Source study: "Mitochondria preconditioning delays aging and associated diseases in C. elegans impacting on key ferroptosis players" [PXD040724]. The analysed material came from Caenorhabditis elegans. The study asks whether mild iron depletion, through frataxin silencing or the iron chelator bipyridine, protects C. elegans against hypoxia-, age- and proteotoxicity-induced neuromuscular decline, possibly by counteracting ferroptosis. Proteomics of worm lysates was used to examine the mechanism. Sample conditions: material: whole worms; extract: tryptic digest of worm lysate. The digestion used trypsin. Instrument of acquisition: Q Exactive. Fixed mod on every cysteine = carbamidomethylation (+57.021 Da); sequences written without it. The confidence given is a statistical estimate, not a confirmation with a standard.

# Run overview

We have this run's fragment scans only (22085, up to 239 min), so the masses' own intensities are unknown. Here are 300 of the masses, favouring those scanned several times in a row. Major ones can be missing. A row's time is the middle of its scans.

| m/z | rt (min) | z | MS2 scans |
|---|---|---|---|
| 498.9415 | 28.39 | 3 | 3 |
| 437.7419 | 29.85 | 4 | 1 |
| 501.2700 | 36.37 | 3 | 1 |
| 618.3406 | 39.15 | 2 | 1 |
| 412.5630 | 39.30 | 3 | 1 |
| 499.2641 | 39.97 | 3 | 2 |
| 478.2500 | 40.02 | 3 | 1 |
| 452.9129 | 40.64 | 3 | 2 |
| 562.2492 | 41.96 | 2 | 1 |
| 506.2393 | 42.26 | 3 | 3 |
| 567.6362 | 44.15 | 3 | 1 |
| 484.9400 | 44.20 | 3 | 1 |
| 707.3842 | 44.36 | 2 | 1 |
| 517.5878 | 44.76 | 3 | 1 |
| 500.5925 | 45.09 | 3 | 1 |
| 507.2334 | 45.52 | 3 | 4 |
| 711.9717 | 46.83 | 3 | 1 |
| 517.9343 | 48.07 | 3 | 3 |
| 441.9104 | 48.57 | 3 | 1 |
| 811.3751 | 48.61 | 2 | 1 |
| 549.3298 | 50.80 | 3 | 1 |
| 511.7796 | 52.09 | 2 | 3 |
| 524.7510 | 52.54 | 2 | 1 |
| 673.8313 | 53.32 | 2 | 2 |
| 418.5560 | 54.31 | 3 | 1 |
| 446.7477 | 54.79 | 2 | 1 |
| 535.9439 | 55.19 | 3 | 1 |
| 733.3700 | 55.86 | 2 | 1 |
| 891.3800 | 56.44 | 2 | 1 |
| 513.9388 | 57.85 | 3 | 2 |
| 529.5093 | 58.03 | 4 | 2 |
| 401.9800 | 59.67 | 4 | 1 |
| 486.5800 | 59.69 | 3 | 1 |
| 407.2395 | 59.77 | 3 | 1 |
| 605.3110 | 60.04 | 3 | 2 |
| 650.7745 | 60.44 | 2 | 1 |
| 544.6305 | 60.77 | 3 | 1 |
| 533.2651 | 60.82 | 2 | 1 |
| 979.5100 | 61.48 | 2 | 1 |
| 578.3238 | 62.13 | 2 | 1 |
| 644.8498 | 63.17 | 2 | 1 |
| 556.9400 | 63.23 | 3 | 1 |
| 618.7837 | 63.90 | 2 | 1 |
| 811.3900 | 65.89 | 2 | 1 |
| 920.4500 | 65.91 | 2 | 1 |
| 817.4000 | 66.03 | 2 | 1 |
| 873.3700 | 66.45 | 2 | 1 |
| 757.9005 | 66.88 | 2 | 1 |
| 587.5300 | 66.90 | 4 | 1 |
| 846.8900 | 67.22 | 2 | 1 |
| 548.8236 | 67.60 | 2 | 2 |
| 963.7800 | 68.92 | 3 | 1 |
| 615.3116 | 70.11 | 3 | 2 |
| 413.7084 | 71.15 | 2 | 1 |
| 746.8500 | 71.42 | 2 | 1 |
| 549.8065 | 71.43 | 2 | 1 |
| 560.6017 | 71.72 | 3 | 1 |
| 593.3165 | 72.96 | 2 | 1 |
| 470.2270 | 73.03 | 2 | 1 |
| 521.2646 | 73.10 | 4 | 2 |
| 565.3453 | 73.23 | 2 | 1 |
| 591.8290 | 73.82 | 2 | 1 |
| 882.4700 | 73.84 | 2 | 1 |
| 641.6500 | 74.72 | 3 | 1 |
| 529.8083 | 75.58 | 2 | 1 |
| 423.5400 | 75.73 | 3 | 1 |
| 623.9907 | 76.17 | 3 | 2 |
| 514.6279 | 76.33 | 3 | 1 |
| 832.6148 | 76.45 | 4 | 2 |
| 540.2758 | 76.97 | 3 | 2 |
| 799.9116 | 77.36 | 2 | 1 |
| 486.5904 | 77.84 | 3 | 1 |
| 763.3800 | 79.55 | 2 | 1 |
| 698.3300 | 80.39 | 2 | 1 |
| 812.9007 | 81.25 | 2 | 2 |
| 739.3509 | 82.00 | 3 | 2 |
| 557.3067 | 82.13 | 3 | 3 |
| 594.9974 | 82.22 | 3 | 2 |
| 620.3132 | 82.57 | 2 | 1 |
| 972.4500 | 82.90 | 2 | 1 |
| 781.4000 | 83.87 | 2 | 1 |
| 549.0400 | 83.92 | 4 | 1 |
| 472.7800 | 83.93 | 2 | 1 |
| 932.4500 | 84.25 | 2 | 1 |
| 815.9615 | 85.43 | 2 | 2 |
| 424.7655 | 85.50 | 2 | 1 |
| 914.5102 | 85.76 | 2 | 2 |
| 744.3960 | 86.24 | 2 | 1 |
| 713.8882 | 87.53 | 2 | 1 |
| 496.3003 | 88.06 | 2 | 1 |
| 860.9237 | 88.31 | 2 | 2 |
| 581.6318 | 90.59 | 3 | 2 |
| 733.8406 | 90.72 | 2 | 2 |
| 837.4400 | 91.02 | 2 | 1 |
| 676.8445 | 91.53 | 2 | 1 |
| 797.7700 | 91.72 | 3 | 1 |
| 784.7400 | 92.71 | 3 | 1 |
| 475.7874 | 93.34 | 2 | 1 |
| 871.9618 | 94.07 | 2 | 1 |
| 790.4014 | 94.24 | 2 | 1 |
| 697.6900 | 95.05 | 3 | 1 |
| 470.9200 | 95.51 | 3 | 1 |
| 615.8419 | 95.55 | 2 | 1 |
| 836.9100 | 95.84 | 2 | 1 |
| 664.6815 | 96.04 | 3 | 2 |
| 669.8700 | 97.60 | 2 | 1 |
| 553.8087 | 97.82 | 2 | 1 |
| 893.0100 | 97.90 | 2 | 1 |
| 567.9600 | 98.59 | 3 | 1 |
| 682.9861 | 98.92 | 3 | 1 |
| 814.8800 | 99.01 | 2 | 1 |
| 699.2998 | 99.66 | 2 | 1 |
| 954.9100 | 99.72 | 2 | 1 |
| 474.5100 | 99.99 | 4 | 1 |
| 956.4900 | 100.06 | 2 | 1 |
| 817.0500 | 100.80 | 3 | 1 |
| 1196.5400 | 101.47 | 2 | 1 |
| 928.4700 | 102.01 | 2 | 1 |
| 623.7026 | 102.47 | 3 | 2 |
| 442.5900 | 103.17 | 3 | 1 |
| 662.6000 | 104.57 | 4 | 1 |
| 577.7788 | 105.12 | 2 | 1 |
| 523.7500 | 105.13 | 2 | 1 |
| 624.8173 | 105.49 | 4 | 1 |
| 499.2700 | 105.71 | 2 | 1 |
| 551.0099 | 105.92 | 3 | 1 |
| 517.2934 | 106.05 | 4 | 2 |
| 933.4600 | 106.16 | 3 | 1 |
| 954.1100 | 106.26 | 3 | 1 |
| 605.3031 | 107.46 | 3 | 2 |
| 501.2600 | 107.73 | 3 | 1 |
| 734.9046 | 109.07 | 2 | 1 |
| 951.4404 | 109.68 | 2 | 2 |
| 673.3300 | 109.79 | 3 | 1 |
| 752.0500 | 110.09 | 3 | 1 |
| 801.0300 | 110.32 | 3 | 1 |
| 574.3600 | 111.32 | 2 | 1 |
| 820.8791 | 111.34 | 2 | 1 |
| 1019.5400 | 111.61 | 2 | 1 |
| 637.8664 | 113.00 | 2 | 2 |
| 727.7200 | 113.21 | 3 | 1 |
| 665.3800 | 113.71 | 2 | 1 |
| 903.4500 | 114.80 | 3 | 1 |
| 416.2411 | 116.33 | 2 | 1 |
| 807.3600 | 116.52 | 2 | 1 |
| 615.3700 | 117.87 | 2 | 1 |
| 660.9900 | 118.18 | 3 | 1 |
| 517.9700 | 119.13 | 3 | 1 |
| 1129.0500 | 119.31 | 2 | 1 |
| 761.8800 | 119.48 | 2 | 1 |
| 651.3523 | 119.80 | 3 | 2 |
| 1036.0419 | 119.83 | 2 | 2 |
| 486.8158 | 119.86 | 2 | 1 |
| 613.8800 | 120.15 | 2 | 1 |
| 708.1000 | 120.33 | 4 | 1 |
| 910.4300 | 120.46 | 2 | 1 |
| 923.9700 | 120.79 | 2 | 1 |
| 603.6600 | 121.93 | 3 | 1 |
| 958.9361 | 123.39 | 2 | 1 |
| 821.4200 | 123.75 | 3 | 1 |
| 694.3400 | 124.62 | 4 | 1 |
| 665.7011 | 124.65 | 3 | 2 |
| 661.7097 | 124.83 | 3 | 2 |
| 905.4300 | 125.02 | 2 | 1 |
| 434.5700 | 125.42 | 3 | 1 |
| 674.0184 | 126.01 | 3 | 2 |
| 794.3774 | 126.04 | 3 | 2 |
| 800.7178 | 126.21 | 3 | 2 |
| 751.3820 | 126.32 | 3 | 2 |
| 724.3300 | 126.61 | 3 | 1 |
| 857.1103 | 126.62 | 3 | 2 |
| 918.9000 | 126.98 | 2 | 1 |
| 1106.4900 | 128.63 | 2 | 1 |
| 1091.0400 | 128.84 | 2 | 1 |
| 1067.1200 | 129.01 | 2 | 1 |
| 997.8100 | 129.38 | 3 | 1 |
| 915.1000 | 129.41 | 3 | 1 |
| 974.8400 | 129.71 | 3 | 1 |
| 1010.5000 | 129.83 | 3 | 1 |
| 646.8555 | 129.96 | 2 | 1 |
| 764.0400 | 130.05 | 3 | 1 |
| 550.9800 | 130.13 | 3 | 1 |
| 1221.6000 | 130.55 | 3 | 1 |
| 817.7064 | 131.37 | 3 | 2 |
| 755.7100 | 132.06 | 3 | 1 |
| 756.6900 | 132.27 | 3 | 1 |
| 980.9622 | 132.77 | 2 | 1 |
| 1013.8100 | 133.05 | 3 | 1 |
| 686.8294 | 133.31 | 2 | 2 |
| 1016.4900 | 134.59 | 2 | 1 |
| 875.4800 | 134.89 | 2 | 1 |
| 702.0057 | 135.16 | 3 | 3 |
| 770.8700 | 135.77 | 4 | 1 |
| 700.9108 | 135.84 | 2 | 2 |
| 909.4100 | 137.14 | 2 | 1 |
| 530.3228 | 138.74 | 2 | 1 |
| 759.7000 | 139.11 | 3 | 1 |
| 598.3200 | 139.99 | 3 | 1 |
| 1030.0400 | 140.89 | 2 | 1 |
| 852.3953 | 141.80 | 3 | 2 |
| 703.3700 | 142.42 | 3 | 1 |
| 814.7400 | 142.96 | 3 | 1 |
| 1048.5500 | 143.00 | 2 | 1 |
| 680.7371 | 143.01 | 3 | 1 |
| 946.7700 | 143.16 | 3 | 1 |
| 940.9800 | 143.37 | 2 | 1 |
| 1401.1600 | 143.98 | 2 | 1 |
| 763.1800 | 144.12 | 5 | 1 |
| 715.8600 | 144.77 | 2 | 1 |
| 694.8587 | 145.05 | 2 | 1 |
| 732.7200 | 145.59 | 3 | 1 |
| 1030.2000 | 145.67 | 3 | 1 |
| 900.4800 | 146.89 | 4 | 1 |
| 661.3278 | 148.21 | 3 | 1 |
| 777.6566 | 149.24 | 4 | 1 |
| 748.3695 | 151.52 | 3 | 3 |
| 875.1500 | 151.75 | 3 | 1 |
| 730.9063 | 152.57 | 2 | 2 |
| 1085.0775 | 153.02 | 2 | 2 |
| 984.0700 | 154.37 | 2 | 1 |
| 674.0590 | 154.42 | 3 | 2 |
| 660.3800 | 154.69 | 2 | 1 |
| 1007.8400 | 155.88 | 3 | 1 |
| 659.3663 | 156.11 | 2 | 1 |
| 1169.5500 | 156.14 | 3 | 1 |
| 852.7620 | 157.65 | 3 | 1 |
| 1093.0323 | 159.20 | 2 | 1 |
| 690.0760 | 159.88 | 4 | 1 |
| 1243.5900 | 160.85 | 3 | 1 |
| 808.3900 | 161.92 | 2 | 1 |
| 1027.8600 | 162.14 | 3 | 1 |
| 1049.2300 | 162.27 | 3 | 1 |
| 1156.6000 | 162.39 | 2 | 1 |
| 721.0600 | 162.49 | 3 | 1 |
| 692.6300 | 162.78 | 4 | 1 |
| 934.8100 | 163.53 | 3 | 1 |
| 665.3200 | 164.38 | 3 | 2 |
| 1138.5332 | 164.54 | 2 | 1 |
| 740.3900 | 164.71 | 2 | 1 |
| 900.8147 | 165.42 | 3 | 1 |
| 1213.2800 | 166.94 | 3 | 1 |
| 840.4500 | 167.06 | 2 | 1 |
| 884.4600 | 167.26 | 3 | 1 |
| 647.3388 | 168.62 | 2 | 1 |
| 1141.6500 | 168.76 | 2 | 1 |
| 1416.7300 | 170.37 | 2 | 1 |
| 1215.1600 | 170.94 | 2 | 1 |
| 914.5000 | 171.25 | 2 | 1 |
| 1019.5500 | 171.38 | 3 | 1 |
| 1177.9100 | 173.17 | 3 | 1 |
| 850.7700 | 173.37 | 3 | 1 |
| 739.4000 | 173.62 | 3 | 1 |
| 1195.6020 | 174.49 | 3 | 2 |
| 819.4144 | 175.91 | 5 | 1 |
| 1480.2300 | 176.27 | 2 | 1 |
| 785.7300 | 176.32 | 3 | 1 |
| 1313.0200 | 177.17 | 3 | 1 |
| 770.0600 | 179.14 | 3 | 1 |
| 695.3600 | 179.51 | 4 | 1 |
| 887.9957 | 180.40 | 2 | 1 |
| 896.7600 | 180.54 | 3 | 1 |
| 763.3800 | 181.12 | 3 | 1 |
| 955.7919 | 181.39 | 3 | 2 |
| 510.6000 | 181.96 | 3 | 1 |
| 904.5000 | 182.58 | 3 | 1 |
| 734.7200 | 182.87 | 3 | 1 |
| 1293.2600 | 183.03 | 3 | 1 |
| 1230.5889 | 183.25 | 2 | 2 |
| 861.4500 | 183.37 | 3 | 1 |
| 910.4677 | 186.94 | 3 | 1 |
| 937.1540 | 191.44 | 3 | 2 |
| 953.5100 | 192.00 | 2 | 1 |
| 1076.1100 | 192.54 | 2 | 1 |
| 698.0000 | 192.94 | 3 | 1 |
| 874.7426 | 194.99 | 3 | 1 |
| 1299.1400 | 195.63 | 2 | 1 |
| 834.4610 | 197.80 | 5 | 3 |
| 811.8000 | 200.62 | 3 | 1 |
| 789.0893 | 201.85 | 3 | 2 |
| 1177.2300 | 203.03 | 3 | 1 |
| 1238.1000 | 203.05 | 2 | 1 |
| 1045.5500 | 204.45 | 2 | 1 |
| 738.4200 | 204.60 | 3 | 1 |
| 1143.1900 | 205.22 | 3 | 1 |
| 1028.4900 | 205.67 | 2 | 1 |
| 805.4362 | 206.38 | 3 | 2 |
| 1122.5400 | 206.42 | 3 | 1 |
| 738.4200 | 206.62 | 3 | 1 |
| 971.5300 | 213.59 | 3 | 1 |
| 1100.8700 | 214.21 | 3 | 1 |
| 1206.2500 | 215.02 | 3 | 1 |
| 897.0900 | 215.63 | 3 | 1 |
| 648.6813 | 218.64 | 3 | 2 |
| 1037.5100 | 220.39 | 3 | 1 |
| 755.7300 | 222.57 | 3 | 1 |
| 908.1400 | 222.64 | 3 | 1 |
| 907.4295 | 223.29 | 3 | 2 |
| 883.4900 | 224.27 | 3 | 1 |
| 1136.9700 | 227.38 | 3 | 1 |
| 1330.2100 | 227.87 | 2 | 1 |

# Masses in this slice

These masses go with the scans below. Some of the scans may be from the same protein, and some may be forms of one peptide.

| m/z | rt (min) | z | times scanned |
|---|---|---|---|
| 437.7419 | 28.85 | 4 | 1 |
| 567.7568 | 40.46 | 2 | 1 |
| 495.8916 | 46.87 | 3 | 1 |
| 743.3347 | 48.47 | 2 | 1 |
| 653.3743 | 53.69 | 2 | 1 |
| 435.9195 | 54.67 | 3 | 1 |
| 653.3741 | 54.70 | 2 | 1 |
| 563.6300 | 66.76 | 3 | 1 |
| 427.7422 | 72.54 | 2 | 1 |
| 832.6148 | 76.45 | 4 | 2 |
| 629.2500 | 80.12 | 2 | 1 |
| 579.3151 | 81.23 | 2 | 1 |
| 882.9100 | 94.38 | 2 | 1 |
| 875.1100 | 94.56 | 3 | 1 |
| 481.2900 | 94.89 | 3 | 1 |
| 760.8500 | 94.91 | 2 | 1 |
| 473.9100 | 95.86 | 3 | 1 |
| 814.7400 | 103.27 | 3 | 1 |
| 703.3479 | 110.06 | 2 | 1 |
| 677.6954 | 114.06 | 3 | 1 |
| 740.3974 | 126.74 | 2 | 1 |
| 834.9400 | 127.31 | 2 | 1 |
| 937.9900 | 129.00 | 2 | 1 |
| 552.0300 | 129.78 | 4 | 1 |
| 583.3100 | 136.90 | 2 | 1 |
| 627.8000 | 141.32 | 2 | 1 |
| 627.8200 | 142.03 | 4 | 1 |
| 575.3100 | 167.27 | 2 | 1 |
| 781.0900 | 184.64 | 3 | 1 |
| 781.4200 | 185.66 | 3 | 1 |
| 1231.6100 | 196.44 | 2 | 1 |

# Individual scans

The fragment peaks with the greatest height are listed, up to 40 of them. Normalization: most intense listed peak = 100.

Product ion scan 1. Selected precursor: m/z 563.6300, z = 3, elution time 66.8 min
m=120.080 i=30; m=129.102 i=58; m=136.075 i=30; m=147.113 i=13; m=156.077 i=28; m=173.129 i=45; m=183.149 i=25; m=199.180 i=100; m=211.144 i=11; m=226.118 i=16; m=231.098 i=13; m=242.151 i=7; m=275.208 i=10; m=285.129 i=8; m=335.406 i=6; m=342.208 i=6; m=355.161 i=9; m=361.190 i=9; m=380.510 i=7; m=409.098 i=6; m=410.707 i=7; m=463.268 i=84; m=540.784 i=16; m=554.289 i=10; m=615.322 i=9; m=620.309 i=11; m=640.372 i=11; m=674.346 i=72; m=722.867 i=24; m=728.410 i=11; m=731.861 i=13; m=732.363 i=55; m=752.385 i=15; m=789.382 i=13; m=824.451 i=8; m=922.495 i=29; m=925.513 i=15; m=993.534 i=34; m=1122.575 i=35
Proposed peptide: LIDPQEAGLADQYKK
Est. probability: 99%
Source protein: J domain-containing protein (dnj-29, Q9U1V9)
Fragment ions: 147.113 y1 +K; 275.208 y2 +K; 752.385 y6; 922.495 y8 +GL; 993.534 y9 +A; 1122.575 y10 +E; 674.346 y12^2 +PQ; 731.861 y13^2 +D; 129.102 y1-18; 199.180 a2; 226.118 PQ internal; 242.151 AGL internal; 355.161 PQE internal; 136.075 imm Y

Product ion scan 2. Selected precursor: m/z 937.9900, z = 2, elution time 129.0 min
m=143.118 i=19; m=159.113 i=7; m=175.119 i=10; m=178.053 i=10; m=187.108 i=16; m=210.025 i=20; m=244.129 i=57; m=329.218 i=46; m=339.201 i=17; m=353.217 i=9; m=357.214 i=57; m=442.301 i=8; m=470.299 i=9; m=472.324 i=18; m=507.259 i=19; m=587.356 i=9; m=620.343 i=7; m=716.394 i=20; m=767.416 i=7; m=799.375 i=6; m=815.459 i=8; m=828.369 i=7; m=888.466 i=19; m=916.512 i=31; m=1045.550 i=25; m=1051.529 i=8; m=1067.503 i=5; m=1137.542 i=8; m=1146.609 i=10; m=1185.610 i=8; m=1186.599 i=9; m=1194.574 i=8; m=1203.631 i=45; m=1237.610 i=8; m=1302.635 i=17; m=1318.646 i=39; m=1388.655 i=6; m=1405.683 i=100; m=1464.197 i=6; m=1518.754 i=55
Proposed peptide: SVGIISDGTETVEDIAIR
Est. probability: 99%
Source protein: Sodium/potassium-transporting ATPase subunit alpha (eat-6, P90735)
Fragment ions: 175.119 y1 +R; 472.324 y4 +IAI; 587.356 y5 +D; 716.394 y6 +E; 815.459 y7 +V; 916.512 y8 +T; 1045.550 y9 +E; 1146.609 y10 +T; 1203.631 y11 +G; 1318.646 y12 +D; 1405.683 y13 +S; 1518.754 y14 +I; 187.108 b2 +SV; 244.129 b3 +G; 357.214 b4 +I; 470.299 b5 +I; 1185.610 y11-18; 1186.599 y11-17; 1388.655 y13-17; 339.201 b4-18; 159.113 a2; 329.218 a4; 442.301 a5

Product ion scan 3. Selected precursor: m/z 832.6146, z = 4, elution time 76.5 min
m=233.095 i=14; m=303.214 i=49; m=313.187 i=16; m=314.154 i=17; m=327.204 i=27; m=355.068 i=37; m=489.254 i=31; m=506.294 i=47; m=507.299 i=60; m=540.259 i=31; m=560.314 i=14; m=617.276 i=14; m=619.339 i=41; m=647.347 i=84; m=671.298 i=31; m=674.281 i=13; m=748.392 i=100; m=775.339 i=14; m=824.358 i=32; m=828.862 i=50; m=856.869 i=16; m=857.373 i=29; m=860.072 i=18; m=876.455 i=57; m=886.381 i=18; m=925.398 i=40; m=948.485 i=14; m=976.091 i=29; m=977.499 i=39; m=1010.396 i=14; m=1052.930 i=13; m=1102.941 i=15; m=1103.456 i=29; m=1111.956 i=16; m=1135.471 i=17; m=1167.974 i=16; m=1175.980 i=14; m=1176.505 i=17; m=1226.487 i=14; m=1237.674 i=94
Proposed peptide: MTVAHMWYDETIHECDTTETQTSQEKR
Est. probability: 99%
Source protein: Sodium/potassium-transporting ATPase subunit alpha (eat-6, P90735)
Fragment ions: 303.214 y2 +KR; 560.314 y4 +QE; 647.347 y5 +S; 748.392 y6 +T; 876.455 y7 +Q; 977.499 y8 +T; 489.254 y8^2; 856.869 y14^2; 925.398 y15^2 +H; 617.276 y15^3; 824.358 y20^3; 886.381 y21^3 +W; 233.095 b2 +MT; 540.259 b5 +VAH; 671.298 b6 +M; 857.373 b7 +W; 1135.471 b9 +YD; 1010.396 b16^2; 1175.980 b19^2 +TTE; 1226.487 b20^2 +T; 314.154 b3-18; 674.281 b11-18^2

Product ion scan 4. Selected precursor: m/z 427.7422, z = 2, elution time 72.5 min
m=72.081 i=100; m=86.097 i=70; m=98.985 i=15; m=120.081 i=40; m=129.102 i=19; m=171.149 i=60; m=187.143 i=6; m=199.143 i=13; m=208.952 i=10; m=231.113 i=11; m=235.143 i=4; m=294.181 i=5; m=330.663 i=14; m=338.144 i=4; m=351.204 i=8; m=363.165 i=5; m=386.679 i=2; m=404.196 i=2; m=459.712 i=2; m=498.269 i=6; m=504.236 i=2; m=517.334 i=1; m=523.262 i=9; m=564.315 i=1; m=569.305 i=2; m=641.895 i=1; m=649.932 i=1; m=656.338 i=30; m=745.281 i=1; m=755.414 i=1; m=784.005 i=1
Proposed peptide: VVSAFGFK
Est. probability: 99%
Source protein: Sodium/potassium-transporting ATPase subunit alpha (eat-6, P90735)
Fragment ions: 294.181 y2 +FK; 351.204 y3 +G; 498.269 y4 +F; 569.305 y5 +A; 656.338 y6 +S; 755.414 y7 +V; 199.143 b2 +VV; 129.102 y1-18; 171.149 a2; 363.165 SAFG internal; 72.081 imm V; 120.081 imm F

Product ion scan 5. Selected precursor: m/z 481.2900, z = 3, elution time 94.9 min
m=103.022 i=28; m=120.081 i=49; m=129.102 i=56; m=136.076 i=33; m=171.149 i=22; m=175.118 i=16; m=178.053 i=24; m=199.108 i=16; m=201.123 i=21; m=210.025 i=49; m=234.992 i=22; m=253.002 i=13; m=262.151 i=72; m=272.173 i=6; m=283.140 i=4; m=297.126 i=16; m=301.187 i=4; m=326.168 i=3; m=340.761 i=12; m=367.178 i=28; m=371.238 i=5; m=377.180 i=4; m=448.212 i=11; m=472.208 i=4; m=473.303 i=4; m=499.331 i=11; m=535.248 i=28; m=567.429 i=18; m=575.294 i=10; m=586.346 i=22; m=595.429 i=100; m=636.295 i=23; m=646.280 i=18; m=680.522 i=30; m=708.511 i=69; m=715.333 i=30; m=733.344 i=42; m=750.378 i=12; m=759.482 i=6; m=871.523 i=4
Proposed peptide: LRLVLLPTSADSR picked at isotope +1
Est. probability: 99%
Source protein: Galectin (lec-6, Q9N384)
Fragment ions: 175.118 y1 +R; 262.151 y2 +S; 377.180 y3 +D; 448.212 y4 +A; 535.248 y5 +S; 636.295 y6 +T; 733.344 y7 +P; 367.178 y7^2; 586.346 y11^2; 595.429 b5; 708.511 b6 +L; 715.333 y7-18; 680.522 a6; 199.108 PT internal

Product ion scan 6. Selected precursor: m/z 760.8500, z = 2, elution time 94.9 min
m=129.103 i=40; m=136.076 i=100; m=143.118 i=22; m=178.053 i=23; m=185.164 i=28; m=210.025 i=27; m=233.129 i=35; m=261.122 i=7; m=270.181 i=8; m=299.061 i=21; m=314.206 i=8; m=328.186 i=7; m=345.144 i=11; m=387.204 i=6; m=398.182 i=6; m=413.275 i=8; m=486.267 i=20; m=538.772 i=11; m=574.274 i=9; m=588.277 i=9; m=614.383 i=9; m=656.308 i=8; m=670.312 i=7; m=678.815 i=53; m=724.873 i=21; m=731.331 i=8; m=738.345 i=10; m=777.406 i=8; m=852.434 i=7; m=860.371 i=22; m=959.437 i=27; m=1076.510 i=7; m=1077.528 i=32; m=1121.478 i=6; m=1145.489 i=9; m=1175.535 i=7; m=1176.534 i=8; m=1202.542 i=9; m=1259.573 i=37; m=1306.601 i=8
Proposed peptide: YPGGWVERETYY picked at isotope +1
Est. probability: 99%
Source protein: Sodium/potassium-transporting ATPase subunit alpha (eat-6, P90735)
Fragment ions: 345.144 y2 +YY; 731.331 y5 +RET; 860.371 y6 +E; 959.437 y7 +V; 1202.542 y9 +GW; 1259.573 y10 +G; 678.815 y11^2 +P; 261.122 b2 +YP; 1175.535 b10; 588.277 b10^2; 670.312 y11-17^2; 233.129 a2; 398.182 PGGW internal; 136.076 imm Y; 1176.534 b10 M+1

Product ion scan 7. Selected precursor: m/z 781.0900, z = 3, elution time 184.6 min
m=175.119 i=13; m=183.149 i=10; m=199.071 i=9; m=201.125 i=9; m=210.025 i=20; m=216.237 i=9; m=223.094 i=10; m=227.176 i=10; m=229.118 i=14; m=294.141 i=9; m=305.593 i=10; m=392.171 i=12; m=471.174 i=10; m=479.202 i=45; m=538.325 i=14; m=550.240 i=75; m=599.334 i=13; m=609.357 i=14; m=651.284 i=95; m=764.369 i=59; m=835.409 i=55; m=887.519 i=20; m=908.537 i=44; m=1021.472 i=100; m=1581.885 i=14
Proposed peptide: LKDEIPLVLDALGEALTASGCR
Est. probability: 90%
Source protein: Ran GTPase-activating protein 2 (ran-2, P34342)
Fragment ions: 175.119 y1 +R; 392.171 y3 +GC; 479.202 y4 +S; 550.240 y5 +A; 651.284 y6 +T; 764.369 y7 +L; 835.409 y8 +A; 1021.472 y10 +GE; 599.334 b5; 908.537 b8 +PLV; 201.125 LD-28 internal; 229.118 LD internal; 538.325 PLVLD internal; 609.357 PLVLDA internal

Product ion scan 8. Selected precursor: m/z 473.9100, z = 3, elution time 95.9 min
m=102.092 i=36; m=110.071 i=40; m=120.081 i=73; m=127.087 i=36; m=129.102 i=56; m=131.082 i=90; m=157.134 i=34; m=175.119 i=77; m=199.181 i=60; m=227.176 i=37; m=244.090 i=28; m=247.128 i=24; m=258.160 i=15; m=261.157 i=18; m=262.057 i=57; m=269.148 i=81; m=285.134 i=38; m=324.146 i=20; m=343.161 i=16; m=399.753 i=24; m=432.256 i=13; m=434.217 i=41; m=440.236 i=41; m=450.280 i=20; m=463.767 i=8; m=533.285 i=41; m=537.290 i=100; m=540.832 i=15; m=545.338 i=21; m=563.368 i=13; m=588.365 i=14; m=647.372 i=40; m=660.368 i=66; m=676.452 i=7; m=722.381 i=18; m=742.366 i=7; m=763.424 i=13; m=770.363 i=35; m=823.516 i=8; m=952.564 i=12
Proposed peptide: WHLFDALPGAHR
Est. probability: 90%
Source protein: Probable acyl-coenzyme A oxidase acox-1.5 (acox-1.5, P34355)
Fragment ions: 175.119 y1 +R; 440.236 y4 +GAH; 537.290 y5 +P; 269.148 y5^2; 324.146 b2 +WH; 770.363 b6; 742.366 a6; 110.071 imm H; 120.081 imm F

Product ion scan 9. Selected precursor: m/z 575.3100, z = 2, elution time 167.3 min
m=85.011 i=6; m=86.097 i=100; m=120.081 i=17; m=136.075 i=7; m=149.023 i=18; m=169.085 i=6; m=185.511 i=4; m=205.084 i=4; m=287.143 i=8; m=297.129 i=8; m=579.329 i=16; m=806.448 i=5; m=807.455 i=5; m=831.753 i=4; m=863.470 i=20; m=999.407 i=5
Proposed peptide: (+42.01)-MIGGGIGISFR
Est. probability: 90%
Source protein: Galectin (lec-6, Q9N384)
Fragment ions: 579.329 y5; 806.448 y8 +GGI; 863.470 y9 +G; 287.143 b2 +(+42.01)-MI; 86.097 imm L/I; 120.081 imm F; 807.455 y8 M+1

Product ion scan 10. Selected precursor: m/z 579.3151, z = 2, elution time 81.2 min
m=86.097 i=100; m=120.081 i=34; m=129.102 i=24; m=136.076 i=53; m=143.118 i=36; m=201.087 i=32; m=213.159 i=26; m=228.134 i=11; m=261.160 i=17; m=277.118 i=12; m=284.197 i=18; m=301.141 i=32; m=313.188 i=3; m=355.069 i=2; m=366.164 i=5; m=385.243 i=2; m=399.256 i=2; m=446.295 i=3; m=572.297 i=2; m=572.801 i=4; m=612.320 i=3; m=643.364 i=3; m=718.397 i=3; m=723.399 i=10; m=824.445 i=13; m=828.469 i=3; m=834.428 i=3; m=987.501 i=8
Proposed peptide: GIYTYNLSVK
Est. probability: 90%
Source protein: J domain-containing protein (dnj-29, Q9U1V9)
Fragment ions: 446.295 y4; 723.399 y6 +YN; 824.445 y7 +T; 987.501 y8 +Y; 129.102 y1-18; 143.118 a2; 228.134 NL internal; 86.097 imm L/I; 136.076 imm Y

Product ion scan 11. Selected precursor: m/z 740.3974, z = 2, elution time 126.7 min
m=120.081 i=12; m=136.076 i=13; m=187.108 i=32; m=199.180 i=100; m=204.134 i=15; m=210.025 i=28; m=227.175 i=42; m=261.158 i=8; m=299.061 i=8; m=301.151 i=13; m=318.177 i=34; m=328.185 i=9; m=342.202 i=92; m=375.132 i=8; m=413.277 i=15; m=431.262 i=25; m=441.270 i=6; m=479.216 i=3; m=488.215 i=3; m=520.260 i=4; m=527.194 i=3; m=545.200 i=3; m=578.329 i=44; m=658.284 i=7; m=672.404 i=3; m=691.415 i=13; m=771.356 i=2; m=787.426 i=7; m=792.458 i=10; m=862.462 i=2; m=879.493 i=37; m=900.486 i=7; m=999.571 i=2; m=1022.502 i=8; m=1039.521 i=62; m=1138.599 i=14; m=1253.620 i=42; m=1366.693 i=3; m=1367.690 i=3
Proposed peptide: ILDVCSTIFLNGK
Est. probability: 99%
Source protein: Sodium/potassium-transporting ATPase subunit alpha (eat-6, P90735)
Fragment ions: 204.134 y2 +GK; 318.177 y3 +N; 431.262 y4 +L; 578.329 y5 +F; 691.415 y6 +I; 792.458 y7 +T; 879.493 y8 +S; 1039.521 y9 +C; 520.260 y9^2; 1138.599 y10 +V; 1253.620 y11 +D; 1366.693 y12 +L; 227.175 b2 +IL; 342.202 b3 +D; 441.270 b4 +V; 187.108 y2-17; 301.151 y3-17; 862.462 y8-17; 1022.502 y9-17; 199.180 a2; 413.277 a4; 261.158 IF internal; 328.185 LDV internal; 375.132 DVC internal; 488.215 LDVC internal; 120.081 imm F; 1367.690 y12 M+1

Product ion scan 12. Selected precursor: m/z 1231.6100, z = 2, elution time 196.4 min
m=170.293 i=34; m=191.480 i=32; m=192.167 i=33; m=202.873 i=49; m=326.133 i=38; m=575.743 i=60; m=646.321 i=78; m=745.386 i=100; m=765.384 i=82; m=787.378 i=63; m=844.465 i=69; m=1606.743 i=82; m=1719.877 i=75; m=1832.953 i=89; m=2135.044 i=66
Proposed peptide: QAADMILLDDNFASIVVGVEEGR
Est. probability: 90%
Source protein: Sodium/potassium-transporting ATPase subunit alpha (eat-6, P90735)
Fragment ions: 646.321 y6; 745.386 y7 +V; 844.465 y8 +V; 1606.743 y15; 1719.877 y16 +L; 1832.953 y17 +L

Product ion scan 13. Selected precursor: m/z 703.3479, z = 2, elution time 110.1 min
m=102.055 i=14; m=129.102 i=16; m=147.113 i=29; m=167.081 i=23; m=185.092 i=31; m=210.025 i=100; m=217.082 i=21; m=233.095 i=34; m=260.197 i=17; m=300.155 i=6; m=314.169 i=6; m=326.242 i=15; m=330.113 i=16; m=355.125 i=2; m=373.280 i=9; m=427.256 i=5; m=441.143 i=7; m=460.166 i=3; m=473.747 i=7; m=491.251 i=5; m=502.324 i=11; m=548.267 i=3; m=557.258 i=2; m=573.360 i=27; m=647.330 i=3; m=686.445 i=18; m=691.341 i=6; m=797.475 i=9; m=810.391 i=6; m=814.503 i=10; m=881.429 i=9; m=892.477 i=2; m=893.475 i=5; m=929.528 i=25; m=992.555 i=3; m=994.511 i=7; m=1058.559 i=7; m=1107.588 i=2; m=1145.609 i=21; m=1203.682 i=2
Proposed peptide: EMSEDQLAEIIK
Est. probability: 99%
Source protein: Sodium/potassium-transporting ATPase subunit alpha (eat-6, P90735)
Fragment ions: 147.113 y1 +K; 260.197 y2 +I; 373.280 y3 +I; 502.324 y4 +E; 573.360 y5 +A; 686.445 y6 +L; 814.503 y7 +Q; 929.528 y8 +D; 1145.609 y10 +SE; 129.102 y1-18; 797.475 y7-17; 330.113 b3-18; 102.055 a1; 233.095 a2; 217.082 SE internal; 314.169 LAE internal; 427.256 LAEI internal; 460.166 SEDQ internal

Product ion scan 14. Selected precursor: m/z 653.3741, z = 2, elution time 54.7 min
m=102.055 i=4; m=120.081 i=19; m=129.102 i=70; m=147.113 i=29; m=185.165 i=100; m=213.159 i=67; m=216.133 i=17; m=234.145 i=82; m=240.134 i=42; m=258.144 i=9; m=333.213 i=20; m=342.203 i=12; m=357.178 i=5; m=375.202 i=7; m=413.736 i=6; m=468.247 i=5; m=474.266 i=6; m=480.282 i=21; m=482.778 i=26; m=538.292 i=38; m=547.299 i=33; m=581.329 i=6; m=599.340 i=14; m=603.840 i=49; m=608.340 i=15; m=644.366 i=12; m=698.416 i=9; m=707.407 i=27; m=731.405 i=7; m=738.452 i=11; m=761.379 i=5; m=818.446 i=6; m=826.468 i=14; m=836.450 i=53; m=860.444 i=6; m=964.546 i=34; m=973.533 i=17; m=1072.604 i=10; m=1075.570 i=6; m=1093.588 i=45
Proposed peptide: VLEKEVQFVSK
Est. probability: 99%
Source protein: Up-regulated in Daf-2 domain-containing protein (pud-2.1, G5EBF3)
Fragment ions: 147.113 y1 +K; 234.145 y2 +S; 333.213 y3 +V; 480.282 y4 +F; 608.340 y5 +Q; 707.407 y6 +V; 836.450 y7 +E; 964.546 y8 +K; 482.778 y8^2; 1093.588 y9 +E; 547.299 y9^2; 603.840 y10^2 +L; 213.159 b2 +VL; 342.203 b3 +E; 599.340 b5 +KE; 826.468 b7 +VQ; 413.736 b7^2; 973.533 b8 +F; 1072.604 b9 +V; 129.102 y1-18; 216.133 y2-18; 818.446 y7-18; 474.266 y8-17^2; 1075.570 y9-18; 538.292 y9-18^2; 581.329 b5-18; 185.165 a2; 644.366 precursor-18^2; 240.134 EK-18 internal; 258.144 EK internal; 357.178 EVQ internal; 375.202 VQF internal; 102.055 imm E; 120.081 imm F

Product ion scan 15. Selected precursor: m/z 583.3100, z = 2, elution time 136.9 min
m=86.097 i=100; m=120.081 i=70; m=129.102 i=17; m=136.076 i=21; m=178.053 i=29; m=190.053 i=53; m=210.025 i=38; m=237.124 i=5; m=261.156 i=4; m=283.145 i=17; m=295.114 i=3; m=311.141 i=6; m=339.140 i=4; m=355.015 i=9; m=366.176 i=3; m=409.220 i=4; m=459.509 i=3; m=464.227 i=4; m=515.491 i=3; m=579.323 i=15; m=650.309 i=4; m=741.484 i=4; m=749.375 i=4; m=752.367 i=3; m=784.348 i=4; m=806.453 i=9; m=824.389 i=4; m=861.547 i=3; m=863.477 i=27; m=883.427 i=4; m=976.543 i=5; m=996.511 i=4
Compared with scan 9, the neutral mass is about 16.00 Da heavier. The peaks in common include that scan's y5, y8 and y9.
Proposed peptide: (+42.01)-M(+15.99)IGGGIGISFR
Est. probability: 90%
Source protein: Galectin (lec-6, Q9N384)
Fragment ions: 409.220 y3 +SFR; 579.323 y5 +GI; 806.453 y8 +GGI; 863.477 y9 +G; 976.543 y10 +I; 190.053 b1 +(+42.01)-M(+15.99); 86.097 imm L/I; 120.081 imm F

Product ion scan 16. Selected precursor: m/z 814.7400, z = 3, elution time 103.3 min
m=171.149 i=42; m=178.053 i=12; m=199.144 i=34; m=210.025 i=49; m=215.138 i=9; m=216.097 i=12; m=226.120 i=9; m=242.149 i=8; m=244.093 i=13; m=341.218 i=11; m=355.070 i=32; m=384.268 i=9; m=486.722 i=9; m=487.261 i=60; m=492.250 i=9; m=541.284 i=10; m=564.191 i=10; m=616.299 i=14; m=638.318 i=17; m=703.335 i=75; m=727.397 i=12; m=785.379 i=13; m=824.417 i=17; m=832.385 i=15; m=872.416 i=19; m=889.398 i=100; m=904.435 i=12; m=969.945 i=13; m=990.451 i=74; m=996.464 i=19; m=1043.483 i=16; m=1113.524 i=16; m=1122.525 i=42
Proposed peptide: VVSAFGFKVDN(+0.98)SSLTGESEPQSR
Est. probability: 90%
Source protein: Sodium/potassium-transporting ATPase subunit alpha (eat-6, P90735)
Fragment ions: 487.261 y4; 616.299 y5 +E; 703.335 y6 +S; 832.385 y7 +E; 889.398 y8 +G; 990.451 y9 +T; 969.945 y18^2; 1043.483 y19^2 +F; 1122.525 y21^2 +SA; 199.144 b2 +VV; 486.722 y9-18^2; 1113.524 y21-18^2; 171.149 a2; 215.138 LT internal; 216.097 QS internal; 226.120 PQ internal

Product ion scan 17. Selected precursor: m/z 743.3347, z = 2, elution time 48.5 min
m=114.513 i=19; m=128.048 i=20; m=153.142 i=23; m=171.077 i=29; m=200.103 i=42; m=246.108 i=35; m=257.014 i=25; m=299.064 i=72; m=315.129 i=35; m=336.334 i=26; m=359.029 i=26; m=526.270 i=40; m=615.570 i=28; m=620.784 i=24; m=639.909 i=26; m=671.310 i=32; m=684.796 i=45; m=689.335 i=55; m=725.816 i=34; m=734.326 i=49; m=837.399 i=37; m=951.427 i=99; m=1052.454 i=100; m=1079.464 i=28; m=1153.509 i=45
Proposed peptide: SGTSTTDFYRHDV
Est. probability: 98%
Source protein: Up-regulated in Daf-2 domain-containing protein (pud-2.1, G5EBF3)
Fragment ions: 526.270 y4; 689.335 y5 +Y; 951.427 y7 +DF; 1153.509 y9 +TT; 620.784 y10^2 +S; 671.310 y11^2 +T; 246.108 b3 +SGT; 684.796 b12^2; 315.129 b4-18; 734.326 precursor-18^2

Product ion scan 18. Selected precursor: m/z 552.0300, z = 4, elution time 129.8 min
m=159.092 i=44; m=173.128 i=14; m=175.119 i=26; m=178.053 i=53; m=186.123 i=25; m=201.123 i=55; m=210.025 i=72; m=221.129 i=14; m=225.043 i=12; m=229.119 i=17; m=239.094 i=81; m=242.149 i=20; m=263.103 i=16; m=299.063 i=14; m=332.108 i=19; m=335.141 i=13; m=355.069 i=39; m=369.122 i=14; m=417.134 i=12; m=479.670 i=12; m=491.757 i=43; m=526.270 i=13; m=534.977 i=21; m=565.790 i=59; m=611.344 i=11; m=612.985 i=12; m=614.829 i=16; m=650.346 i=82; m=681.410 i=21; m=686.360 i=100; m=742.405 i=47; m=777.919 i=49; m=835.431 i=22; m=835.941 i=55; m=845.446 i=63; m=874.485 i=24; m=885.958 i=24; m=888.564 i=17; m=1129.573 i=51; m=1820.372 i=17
Proposed peptide: ATFDTDALAAVFHGGEDALKR
Est. probability: 99%
Source protein: Probable acyl-coenzyme A oxidase acox-1.5 (acox-1.5, P34355)
Fragment ions: 175.119 y1 +R; 845.446 y8; 491.757 y9^2 +H; 1129.573 y10 +F; 614.829 y11^2 +V; 650.346 y12^2 +A; 742.405 y14^2 +LA; 777.919 y15^2 +A; 835.431 y16^2 +D; 885.958 y17^2 +T; 242.149 AAV internal; 332.108 DTD internal

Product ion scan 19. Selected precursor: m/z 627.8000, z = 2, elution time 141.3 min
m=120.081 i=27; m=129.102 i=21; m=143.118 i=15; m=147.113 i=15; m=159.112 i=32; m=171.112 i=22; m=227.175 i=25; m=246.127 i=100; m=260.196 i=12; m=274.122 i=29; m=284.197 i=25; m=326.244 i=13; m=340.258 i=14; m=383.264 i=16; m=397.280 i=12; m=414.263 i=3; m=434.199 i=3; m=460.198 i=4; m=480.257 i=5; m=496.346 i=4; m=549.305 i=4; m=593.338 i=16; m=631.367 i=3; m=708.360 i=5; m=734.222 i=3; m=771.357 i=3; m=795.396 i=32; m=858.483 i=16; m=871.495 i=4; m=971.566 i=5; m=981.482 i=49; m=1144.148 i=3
Proposed peptide: CLWSDLFTGR
Est. probability: 99%
Source protein: Ran GTPase-activating protein 2 (ran-2, P34342)
Fragment ions: 480.257 y4; 593.338 y5 +L; 708.360 y6 +D; 795.396 y7 +S; 981.482 y8 +W; 274.122 b2 +CL; 460.198 b3 +W; 246.127 a2; 120.081 imm F

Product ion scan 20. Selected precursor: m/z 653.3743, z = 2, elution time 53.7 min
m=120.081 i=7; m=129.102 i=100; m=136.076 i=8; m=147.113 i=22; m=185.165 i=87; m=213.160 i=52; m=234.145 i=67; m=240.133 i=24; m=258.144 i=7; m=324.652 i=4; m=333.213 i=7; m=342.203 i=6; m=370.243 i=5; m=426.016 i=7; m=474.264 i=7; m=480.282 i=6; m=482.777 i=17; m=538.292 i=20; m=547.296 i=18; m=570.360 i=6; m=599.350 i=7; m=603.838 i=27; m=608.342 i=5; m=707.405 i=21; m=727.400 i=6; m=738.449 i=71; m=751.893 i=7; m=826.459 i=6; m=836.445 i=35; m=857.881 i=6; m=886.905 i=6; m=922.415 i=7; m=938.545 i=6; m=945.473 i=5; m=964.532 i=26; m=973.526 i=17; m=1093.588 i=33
Same precursor as scan 14. Recurring here: that scan's y5, y6, y7, y8, y8^2, y9, y9^2 and y10^2.
Proposed peptide: VLEKEVQFVSK
Est. probability: 99%
Source protein: Up-regulated in Daf-2 domain-containing protein (pud-2.1, G5EBF3)
Fragment ions: 147.113 y1 +K; 234.145 y2 +S; 333.213 y3 +V; 480.282 y4 +F; 608.342 y5 +Q; 707.405 y6 +V; 836.445 y7 +E; 964.532 y8 +K; 482.777 y8^2; 1093.588 y9 +E; 547.296 y9^2; 603.838 y10^2 +L; 213.160 b2 +VL; 342.203 b3 +E; 599.350 b5 +KE; 826.459 b7 +VQ; 973.526 b8 +F; 129.102 y1-18; 474.264 y8-17^2; 538.292 y9-18^2; 185.165 a2; 240.133 EK-18 internal; 258.144 EK internal; 120.081 imm F

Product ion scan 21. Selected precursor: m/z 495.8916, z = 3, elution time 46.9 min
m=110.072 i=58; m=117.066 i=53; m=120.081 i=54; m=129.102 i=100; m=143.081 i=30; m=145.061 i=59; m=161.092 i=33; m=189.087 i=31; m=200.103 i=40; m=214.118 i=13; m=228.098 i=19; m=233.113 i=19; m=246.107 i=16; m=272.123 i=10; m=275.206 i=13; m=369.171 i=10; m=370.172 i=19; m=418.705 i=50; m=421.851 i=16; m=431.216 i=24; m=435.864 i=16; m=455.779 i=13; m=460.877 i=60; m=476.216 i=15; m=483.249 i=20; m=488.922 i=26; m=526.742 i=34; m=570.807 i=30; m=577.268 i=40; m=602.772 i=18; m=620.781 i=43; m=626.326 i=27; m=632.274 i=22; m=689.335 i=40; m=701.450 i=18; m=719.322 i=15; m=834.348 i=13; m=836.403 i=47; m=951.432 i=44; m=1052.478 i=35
The same neutral mass as scan 17, in a different charge state, but 2 min earlier. Recurring here: scan 17's b3, y5, y7 and y10^2.
Proposed peptide: SGTSTTDFYRHDV
Est. probability: 99%
Source protein: Up-regulated in Daf-2 domain-containing protein (pud-2.1, G5EBF3)
Fragment ions: 233.113 y2 +DV; 370.172 y3 +H; 689.335 y5 +YR; 836.403 y6 +F; 418.705 y6^2; 951.432 y7 +D; 476.216 y7^2; 1052.478 y8 +T; 526.742 y8^2; 577.268 y9^2 +T; 620.781 y10^2 +S; 145.061 b2 +SG; 246.107 b3 +T; 228.098 b3-18; 117.066 a2; 161.092 TS-28 internal; 189.087 TS internal; 110.072 imm H; 120.081 imm F

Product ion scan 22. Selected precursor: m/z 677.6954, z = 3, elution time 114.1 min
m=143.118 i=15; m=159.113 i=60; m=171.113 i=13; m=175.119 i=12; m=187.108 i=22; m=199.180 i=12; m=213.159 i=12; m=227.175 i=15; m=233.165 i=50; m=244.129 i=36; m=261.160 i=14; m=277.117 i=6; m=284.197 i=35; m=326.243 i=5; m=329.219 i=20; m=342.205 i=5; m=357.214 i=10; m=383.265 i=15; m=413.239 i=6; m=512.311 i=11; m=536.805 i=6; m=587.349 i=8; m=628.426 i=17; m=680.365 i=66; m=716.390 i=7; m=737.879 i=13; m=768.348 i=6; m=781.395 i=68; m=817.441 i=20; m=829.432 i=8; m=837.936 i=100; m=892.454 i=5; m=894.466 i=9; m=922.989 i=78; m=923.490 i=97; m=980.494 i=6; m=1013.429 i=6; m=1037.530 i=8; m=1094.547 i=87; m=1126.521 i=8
Compared with scan 2, the neutral mass is about 156.10 Da heavier. The peaks in common include scan 2's b2, b3, b4 and y1. Moved by the same mass: scan 2's y4 to 628.426 (y5 here).
Proposed peptide: SVGIISDGTETVEDIAIRR
Est. probability: 99%
Source protein: Sodium/potassium-transporting ATPase subunit alpha (eat-6, P90735)
Fragment ions: 175.119 y1 +R; 628.426 y5; 536.805 y9^2; 680.365 y12^2 +GTE; 737.879 y13^2 +D; 781.395 y14^2 +S; 837.936 y15^2 +I; 922.989 y17^2 +GI; 187.108 b2 +SV; 244.129 b3 +G; 357.214 b4 +I; 159.113 a2; 329.219 a4; 143.118 GI-28 internal; 171.113 GI internal; 199.180 II-28 internal; 227.175 II internal; 284.197 GII internal; 383.265 VGII internal; 413.239 DIAI internal; 923.490 y17^2 M+1
Looks chimeric with: FIGGYTELDALR/2 at m/z 677.85, with 261.160 b2; 587.349 y5; 716.390 y6; 817.441 y7; 1037.530 y9; 1094.547 y10

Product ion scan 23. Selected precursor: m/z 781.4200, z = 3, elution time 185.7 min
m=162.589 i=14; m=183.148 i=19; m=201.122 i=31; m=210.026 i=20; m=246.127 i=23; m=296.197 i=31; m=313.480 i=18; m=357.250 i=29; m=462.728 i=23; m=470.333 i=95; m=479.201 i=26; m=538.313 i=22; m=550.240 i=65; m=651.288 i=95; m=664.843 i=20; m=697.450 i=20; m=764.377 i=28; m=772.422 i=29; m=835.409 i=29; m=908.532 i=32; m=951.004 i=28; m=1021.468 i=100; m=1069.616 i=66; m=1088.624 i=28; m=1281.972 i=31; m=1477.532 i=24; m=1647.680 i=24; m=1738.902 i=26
Proposed peptide: LKDEIPLVLDALGEALTASGCR picked at isotope +1
Est. probability: 90%
Source protein: Ran GTPase-activating protein 2 (ran-2, P34342)
Fragment ions: 479.201 y4; 550.240 y5 +A; 651.288 y6 +T; 764.377 y7 +L; 835.409 y8 +A; 1021.468 y10 +GE; 908.532 b8

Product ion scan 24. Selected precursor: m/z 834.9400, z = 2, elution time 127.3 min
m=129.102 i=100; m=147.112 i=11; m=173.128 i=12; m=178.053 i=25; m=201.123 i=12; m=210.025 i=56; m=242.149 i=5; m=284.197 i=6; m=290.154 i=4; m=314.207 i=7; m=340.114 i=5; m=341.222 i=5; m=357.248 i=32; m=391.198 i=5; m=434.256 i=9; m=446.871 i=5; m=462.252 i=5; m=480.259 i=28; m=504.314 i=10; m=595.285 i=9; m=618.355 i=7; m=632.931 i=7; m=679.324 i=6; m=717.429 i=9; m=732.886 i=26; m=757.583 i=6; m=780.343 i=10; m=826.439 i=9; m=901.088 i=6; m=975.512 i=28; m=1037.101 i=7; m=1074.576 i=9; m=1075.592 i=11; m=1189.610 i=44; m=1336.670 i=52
Proposed peptide: GFKFDVEEVNFPLK
Est. probability: 99%
Source protein: Sodium/potassium-transporting ATPase subunit alpha (eat-6, P90735)
Fragment ions: 147.112 y1 +K; 357.248 y3 +PL; 504.314 y4 +F; 618.355 y5 +N; 717.429 y6 +V; 975.512 y8 +EE; 1074.576 y9 +V; 1189.610 y10 +D; 1336.670 y11 +F; 732.886 y12^2 +K; 480.259 b4; 595.285 b5 +D; 129.102 y1-18; 462.252 b4-18; 391.198 KFD internal

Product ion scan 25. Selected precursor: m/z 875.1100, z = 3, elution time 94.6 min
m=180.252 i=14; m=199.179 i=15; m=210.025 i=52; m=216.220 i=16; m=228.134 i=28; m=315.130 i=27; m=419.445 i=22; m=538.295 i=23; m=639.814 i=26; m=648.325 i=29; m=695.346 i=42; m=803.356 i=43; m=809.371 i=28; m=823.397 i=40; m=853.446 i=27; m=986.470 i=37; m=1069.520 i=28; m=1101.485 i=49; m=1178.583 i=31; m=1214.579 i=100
Proposed peptide: QGEIKPGTQEVQILDYQTQQYR picked at isotope +1
Est. probability: 80%
Also possible: QGEIKPGTQ(+0.98)EVQILDYQTQQYR, probability 10%
Source protein: Probable acyl-coenzyme A oxidase acox-1.5 (acox-1.5, P34355)
Fragment ions for the first candidate: 695.346 y5; 823.397 y6 +Q; 986.470 y7 +Y; 1101.485 y8 +D; 1214.579 y9 +L; 315.130 b3 +QGE; 648.325 b12^2; 538.295 b5-18; 639.814 b12-17^2; 228.134 VQ internal

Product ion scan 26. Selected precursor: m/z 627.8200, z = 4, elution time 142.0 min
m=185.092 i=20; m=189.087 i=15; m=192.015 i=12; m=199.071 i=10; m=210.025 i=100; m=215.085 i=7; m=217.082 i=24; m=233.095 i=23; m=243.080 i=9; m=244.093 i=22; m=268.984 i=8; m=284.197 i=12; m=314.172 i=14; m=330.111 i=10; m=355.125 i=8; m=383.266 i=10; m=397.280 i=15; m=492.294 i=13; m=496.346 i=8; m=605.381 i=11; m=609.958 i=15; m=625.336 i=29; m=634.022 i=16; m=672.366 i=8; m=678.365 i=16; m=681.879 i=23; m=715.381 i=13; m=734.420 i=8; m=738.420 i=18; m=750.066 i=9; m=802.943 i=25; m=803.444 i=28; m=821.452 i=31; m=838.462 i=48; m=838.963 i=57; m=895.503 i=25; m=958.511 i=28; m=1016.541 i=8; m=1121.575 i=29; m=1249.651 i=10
Proposed peptide: EMSEDQLAEIIKYHSEIVFAR
Est. probability: 99%
Source protein: Sodium/potassium-transporting ATPase subunit alpha (eat-6, P90735)
Fragment ions: 492.294 y4; 605.381 y5 +I; 734.420 y6 +E; 821.452 y7 +S; 958.511 y8 +H; 1121.575 y9 +Y; 625.336 y10^2 +K; 681.879 y11^2 +I; 738.420 y12^2 +I; 802.943 y13^2 +E; 838.462 y14^2 +A; 1016.541 y17^2 +DQL; 750.066 y19^3 +SE; 803.444 y7-18; 243.080 b2-18; 330.111 b3-18; 233.095 a2; 189.087 SE-28 internal; 199.071 SE-18 internal; 217.082 SE internal; 244.093 DQ internal; 314.172 LAE internal; 838.963 y14^2 M+1

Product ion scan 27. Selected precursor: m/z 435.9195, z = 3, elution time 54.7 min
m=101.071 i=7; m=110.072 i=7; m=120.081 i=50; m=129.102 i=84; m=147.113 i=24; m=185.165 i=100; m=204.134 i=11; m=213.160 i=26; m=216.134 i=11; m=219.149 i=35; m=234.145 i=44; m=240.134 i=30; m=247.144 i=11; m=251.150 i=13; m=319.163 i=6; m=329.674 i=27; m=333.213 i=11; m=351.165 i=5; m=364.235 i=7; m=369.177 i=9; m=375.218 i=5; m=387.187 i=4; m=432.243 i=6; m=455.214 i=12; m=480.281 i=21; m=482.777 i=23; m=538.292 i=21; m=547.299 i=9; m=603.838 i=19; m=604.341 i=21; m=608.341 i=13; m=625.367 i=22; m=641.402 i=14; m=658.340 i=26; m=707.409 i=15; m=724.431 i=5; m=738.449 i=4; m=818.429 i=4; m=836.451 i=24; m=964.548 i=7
Same neutral mass as scan 20, in a different charge state. The peaks in common include that scan's y4, y5, y6, y7, y8, y8^2, y9^2 and y10^2.
Proposed peptide: VLEKEVQFVSK
Est. probability: 99%
Source protein: Up-regulated in Daf-2 domain-containing protein (pud-2.1, G5EBF3)
Fragment ions: 147.113 y1 +K; 234.145 y2 +S; 333.213 y3 +V; 480.281 y4 +F; 608.341 y5 +Q; 707.409 y6 +V; 836.451 y7 +E; 964.548 y8 +K; 482.777 y8^2; 547.299 y9^2 +E; 603.838 y10^2 +L; 213.160 b2 +VL; 129.102 y1-18; 216.134 y2-18; 538.292 y9-18^2; 185.165 a2; 219.149 FV-28 internal; 247.144 FV internal; 369.177 EKE-18 internal; 387.187 EKE internal; 101.071 imm Q; 120.081 imm F; 604.341 y10^2 M+1

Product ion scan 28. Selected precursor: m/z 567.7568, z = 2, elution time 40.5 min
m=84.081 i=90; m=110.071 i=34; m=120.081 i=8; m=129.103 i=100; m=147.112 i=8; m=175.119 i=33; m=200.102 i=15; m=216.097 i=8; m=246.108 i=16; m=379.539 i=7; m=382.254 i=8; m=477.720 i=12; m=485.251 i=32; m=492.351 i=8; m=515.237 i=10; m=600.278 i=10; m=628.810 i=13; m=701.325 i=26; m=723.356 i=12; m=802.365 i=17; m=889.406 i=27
Relative to scan 21, this peptide measures about 351.15 Da lighter. Shared peaks include scan 21's b3. Shifted by that mass: scan 21's y6 to 485.251 (y3 here), y7 to 600.278 (y4 here), y8 to 701.325 (y5 here).
Proposed peptide: SGTSTTDFYR
Est. probability: 99%
Source protein: Up-regulated in Daf-2 domain-containing protein (pud-2.1, G5EBF3)
Fragment ions: 175.119 y1 +R; 485.251 y3 +FY; 600.278 y4 +D; 701.325 y5 +T; 889.406 y7 +ST; 246.108 b3 +SGT; 515.237 y9-18^2; 120.081 imm F

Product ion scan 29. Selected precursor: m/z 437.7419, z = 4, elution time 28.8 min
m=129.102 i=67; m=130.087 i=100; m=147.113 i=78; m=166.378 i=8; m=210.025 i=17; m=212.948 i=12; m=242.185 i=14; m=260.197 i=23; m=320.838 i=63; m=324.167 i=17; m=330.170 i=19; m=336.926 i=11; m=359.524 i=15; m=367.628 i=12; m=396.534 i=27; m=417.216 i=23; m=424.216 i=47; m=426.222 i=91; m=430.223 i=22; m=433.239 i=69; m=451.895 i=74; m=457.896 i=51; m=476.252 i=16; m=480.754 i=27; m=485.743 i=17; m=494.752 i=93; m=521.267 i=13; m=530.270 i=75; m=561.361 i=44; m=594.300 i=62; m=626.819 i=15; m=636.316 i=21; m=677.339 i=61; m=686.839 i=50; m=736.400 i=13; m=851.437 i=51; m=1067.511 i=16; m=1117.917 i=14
Proposed peptide: HTLRVEDHAQTTVIK
Est. probability: 99%
Source protein: Up-regulated in Daf-2 domain-containing protein (pud-2.1, G5EBF3)
Fragment ions: 147.113 y1 +K; 260.197 y2 +I; 561.361 y5 +TTV; 851.437 b7; 426.222 b7^2; 494.752 b8^2 +H; 330.170 b8^3; 530.270 b9^2 +A; 594.300 b10^2 +Q; 396.534 b10^3; 430.223 b11^3 +T; 129.102 y1-18; 130.087 y1-17; 242.185 y2-18; 417.216 b7-18^2; 485.743 b8-18^2; 521.267 b9-18^2; 636.316 b11-17^2; 686.839 b12-17^2; 433.239 precursor-18^4

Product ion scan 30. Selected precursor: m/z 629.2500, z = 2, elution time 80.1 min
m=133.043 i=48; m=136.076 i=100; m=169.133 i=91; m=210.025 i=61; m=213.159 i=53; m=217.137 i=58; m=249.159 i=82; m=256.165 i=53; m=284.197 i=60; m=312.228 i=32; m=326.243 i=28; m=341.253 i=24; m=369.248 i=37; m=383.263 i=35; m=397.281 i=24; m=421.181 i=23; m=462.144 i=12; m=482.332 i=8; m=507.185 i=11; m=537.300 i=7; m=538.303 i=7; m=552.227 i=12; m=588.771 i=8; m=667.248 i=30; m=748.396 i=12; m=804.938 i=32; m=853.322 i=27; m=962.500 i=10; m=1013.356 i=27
Proposed peptide: LMCWDMNCK
Est. probability: 99%
Source protein: WD repeat and FYVE domain-containing protein 2 (wdfy-2, Q18964)
Fragment ions: 421.181 y3 +NCK; 552.227 y4 +M; 667.248 y5 +D; 853.322 y6 +W; 1013.356 y7 +C; 507.185 y7^2; 217.137 a2; 133.043 imm C(cam)

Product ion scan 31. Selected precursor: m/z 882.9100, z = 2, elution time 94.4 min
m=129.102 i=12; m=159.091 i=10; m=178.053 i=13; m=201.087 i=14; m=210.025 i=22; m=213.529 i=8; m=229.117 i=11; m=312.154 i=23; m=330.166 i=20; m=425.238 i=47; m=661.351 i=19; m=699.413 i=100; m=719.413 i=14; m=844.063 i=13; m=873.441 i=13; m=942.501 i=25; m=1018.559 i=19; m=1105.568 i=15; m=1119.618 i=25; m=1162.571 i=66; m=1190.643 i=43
Proposed peptide: AETDWGYGADPQVISR
Est. probability: 90%
Source protein: Ran GTPase-activating protein 2 (ran-2, P34342)
Fragment ions: 699.413 y6; 942.501 y9 +GAD; 1105.568 y10 +Y; 1162.571 y11 +G; 201.087 b2 +AE; 159.091 imm W

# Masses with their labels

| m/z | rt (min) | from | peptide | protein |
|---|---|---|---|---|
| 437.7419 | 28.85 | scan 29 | HTLRVEDHAQTTVIK | pud-2.1 |
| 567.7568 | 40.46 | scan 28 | SGTSTTDFYR | pud-2.1 |
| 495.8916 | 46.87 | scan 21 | SGTSTTDFYRHDV | pud-2.1 |
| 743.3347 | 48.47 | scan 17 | SGTSTTDFYRHDV | pud-2.1 |
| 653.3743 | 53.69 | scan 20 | VLEKEVQFVSK | pud-2.1 |
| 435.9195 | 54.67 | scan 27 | VLEKEVQFVSK | pud-2.1 |
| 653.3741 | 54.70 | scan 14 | VLEKEVQFVSK | pud-2.1 |
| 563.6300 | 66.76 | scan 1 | LIDPQEAGLADQYKK | dnj-29 |
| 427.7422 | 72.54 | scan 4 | VVSAFGFK | eat-6 |
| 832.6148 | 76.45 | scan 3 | MTVAHMWYDETIHECDTTETQTSQEKR | eat-6 |
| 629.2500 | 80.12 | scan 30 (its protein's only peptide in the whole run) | LMCWDMNCK | wdfy-2 (rests on one peptide) |
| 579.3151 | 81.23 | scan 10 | GIYTYNLSVK | dnj-29 |
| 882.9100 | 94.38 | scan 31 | AETDWGYGADPQVISR | ran-2 |
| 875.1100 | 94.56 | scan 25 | QGEIKPGTQEVQILDYQTQQYR picked at isotope +1 (uncertain) | acox-1.5 |
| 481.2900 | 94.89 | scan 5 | LRLVLLPTSADSR picked at isotope +1 | lec-6 |
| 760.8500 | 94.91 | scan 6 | YPGGWVERETYY picked at isotope +1 | eat-6 |
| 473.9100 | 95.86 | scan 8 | WHLFDALPGAHR | acox-1.5 |
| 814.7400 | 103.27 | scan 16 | VVSAFGFKVDN(+0.98)SSLTGESEPQSR | eat-6 |
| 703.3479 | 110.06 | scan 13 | EMSEDQLAEIIK | eat-6 |
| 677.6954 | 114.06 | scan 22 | SVGIISDGTETVEDIAIRR | eat-6 |
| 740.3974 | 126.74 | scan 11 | ILDVCSTIFLNGK | eat-6 |
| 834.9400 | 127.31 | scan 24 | GFKFDVEEVNFPLK | eat-6 |
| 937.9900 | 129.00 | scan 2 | SVGIISDGTETVEDIAIR | eat-6 |
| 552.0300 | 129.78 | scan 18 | ATFDTDALAAVFHGGEDALKR | acox-1.5 |
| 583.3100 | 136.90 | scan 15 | (+42.01)-M(+15.99)IGGGIGISFR | lec-6 |
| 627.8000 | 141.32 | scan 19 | CLWSDLFTGR | ran-2 |
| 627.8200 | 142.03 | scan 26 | EMSEDQLAEIIKYHSEIVFAR | eat-6 |
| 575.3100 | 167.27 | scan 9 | (+42.01)-MIGGGIGISFR | lec-6 |
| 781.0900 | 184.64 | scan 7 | LKDEIPLVLDALGEALTASGCR | ran-2 |
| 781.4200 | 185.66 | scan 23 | LKDEIPLVLDALGEALTASGCR picked at isotope +1 | ran-2 |
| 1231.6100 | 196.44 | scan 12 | QAADMILLDDNFASIVVGVEEGR | eat-6 |

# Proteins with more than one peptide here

- Scans 1 and 10: 2 peptides of J domain-containing protein (dnj-29, Q9U1V9). These scans cover residues 476-490 and 688-697 of its 752 residues.
- Scans 2, 3, 4, 6, 11, 12, 13, 16, 22, 24 and 26: 11 peptides of Sodium/potassium-transporting ATPase subunit alpha (eat-6, P90735). These scans cover residues 183-205, 364-390, 487-499, 541-554, 603-621, 645-665, 717-739 and 985-996 of its 996 residues.
- Scans 5, 9 and 15: 2 peptides of Galectin (lec-6, Q9N384). These scans cover residues 1-11 and 34-46 of its 146 residues.
- Scans 7, 19, 23 and 31: 3 peptides of Ran GTPase-activating protein 2 (ran-2, P34342). These scans cover residues 113-134, 509-518 and 920-935 of its 960 residues.
- Scans 8, 18 and 25: 3 peptides of Probable acyl-coenzyme A oxidase acox-1.5 (acox-1.5, P34355). These scans cover residues 22-42, 54-65 and 321-342 of its 659 residues.
- Scans 14, 17, 20, 21, 27, 28 and 29: 4 peptides of Up-regulated in Daf-2 domain-containing protein (pud-2.1, G5EBF3). These scans cover residues 116-154 of its 154 residues.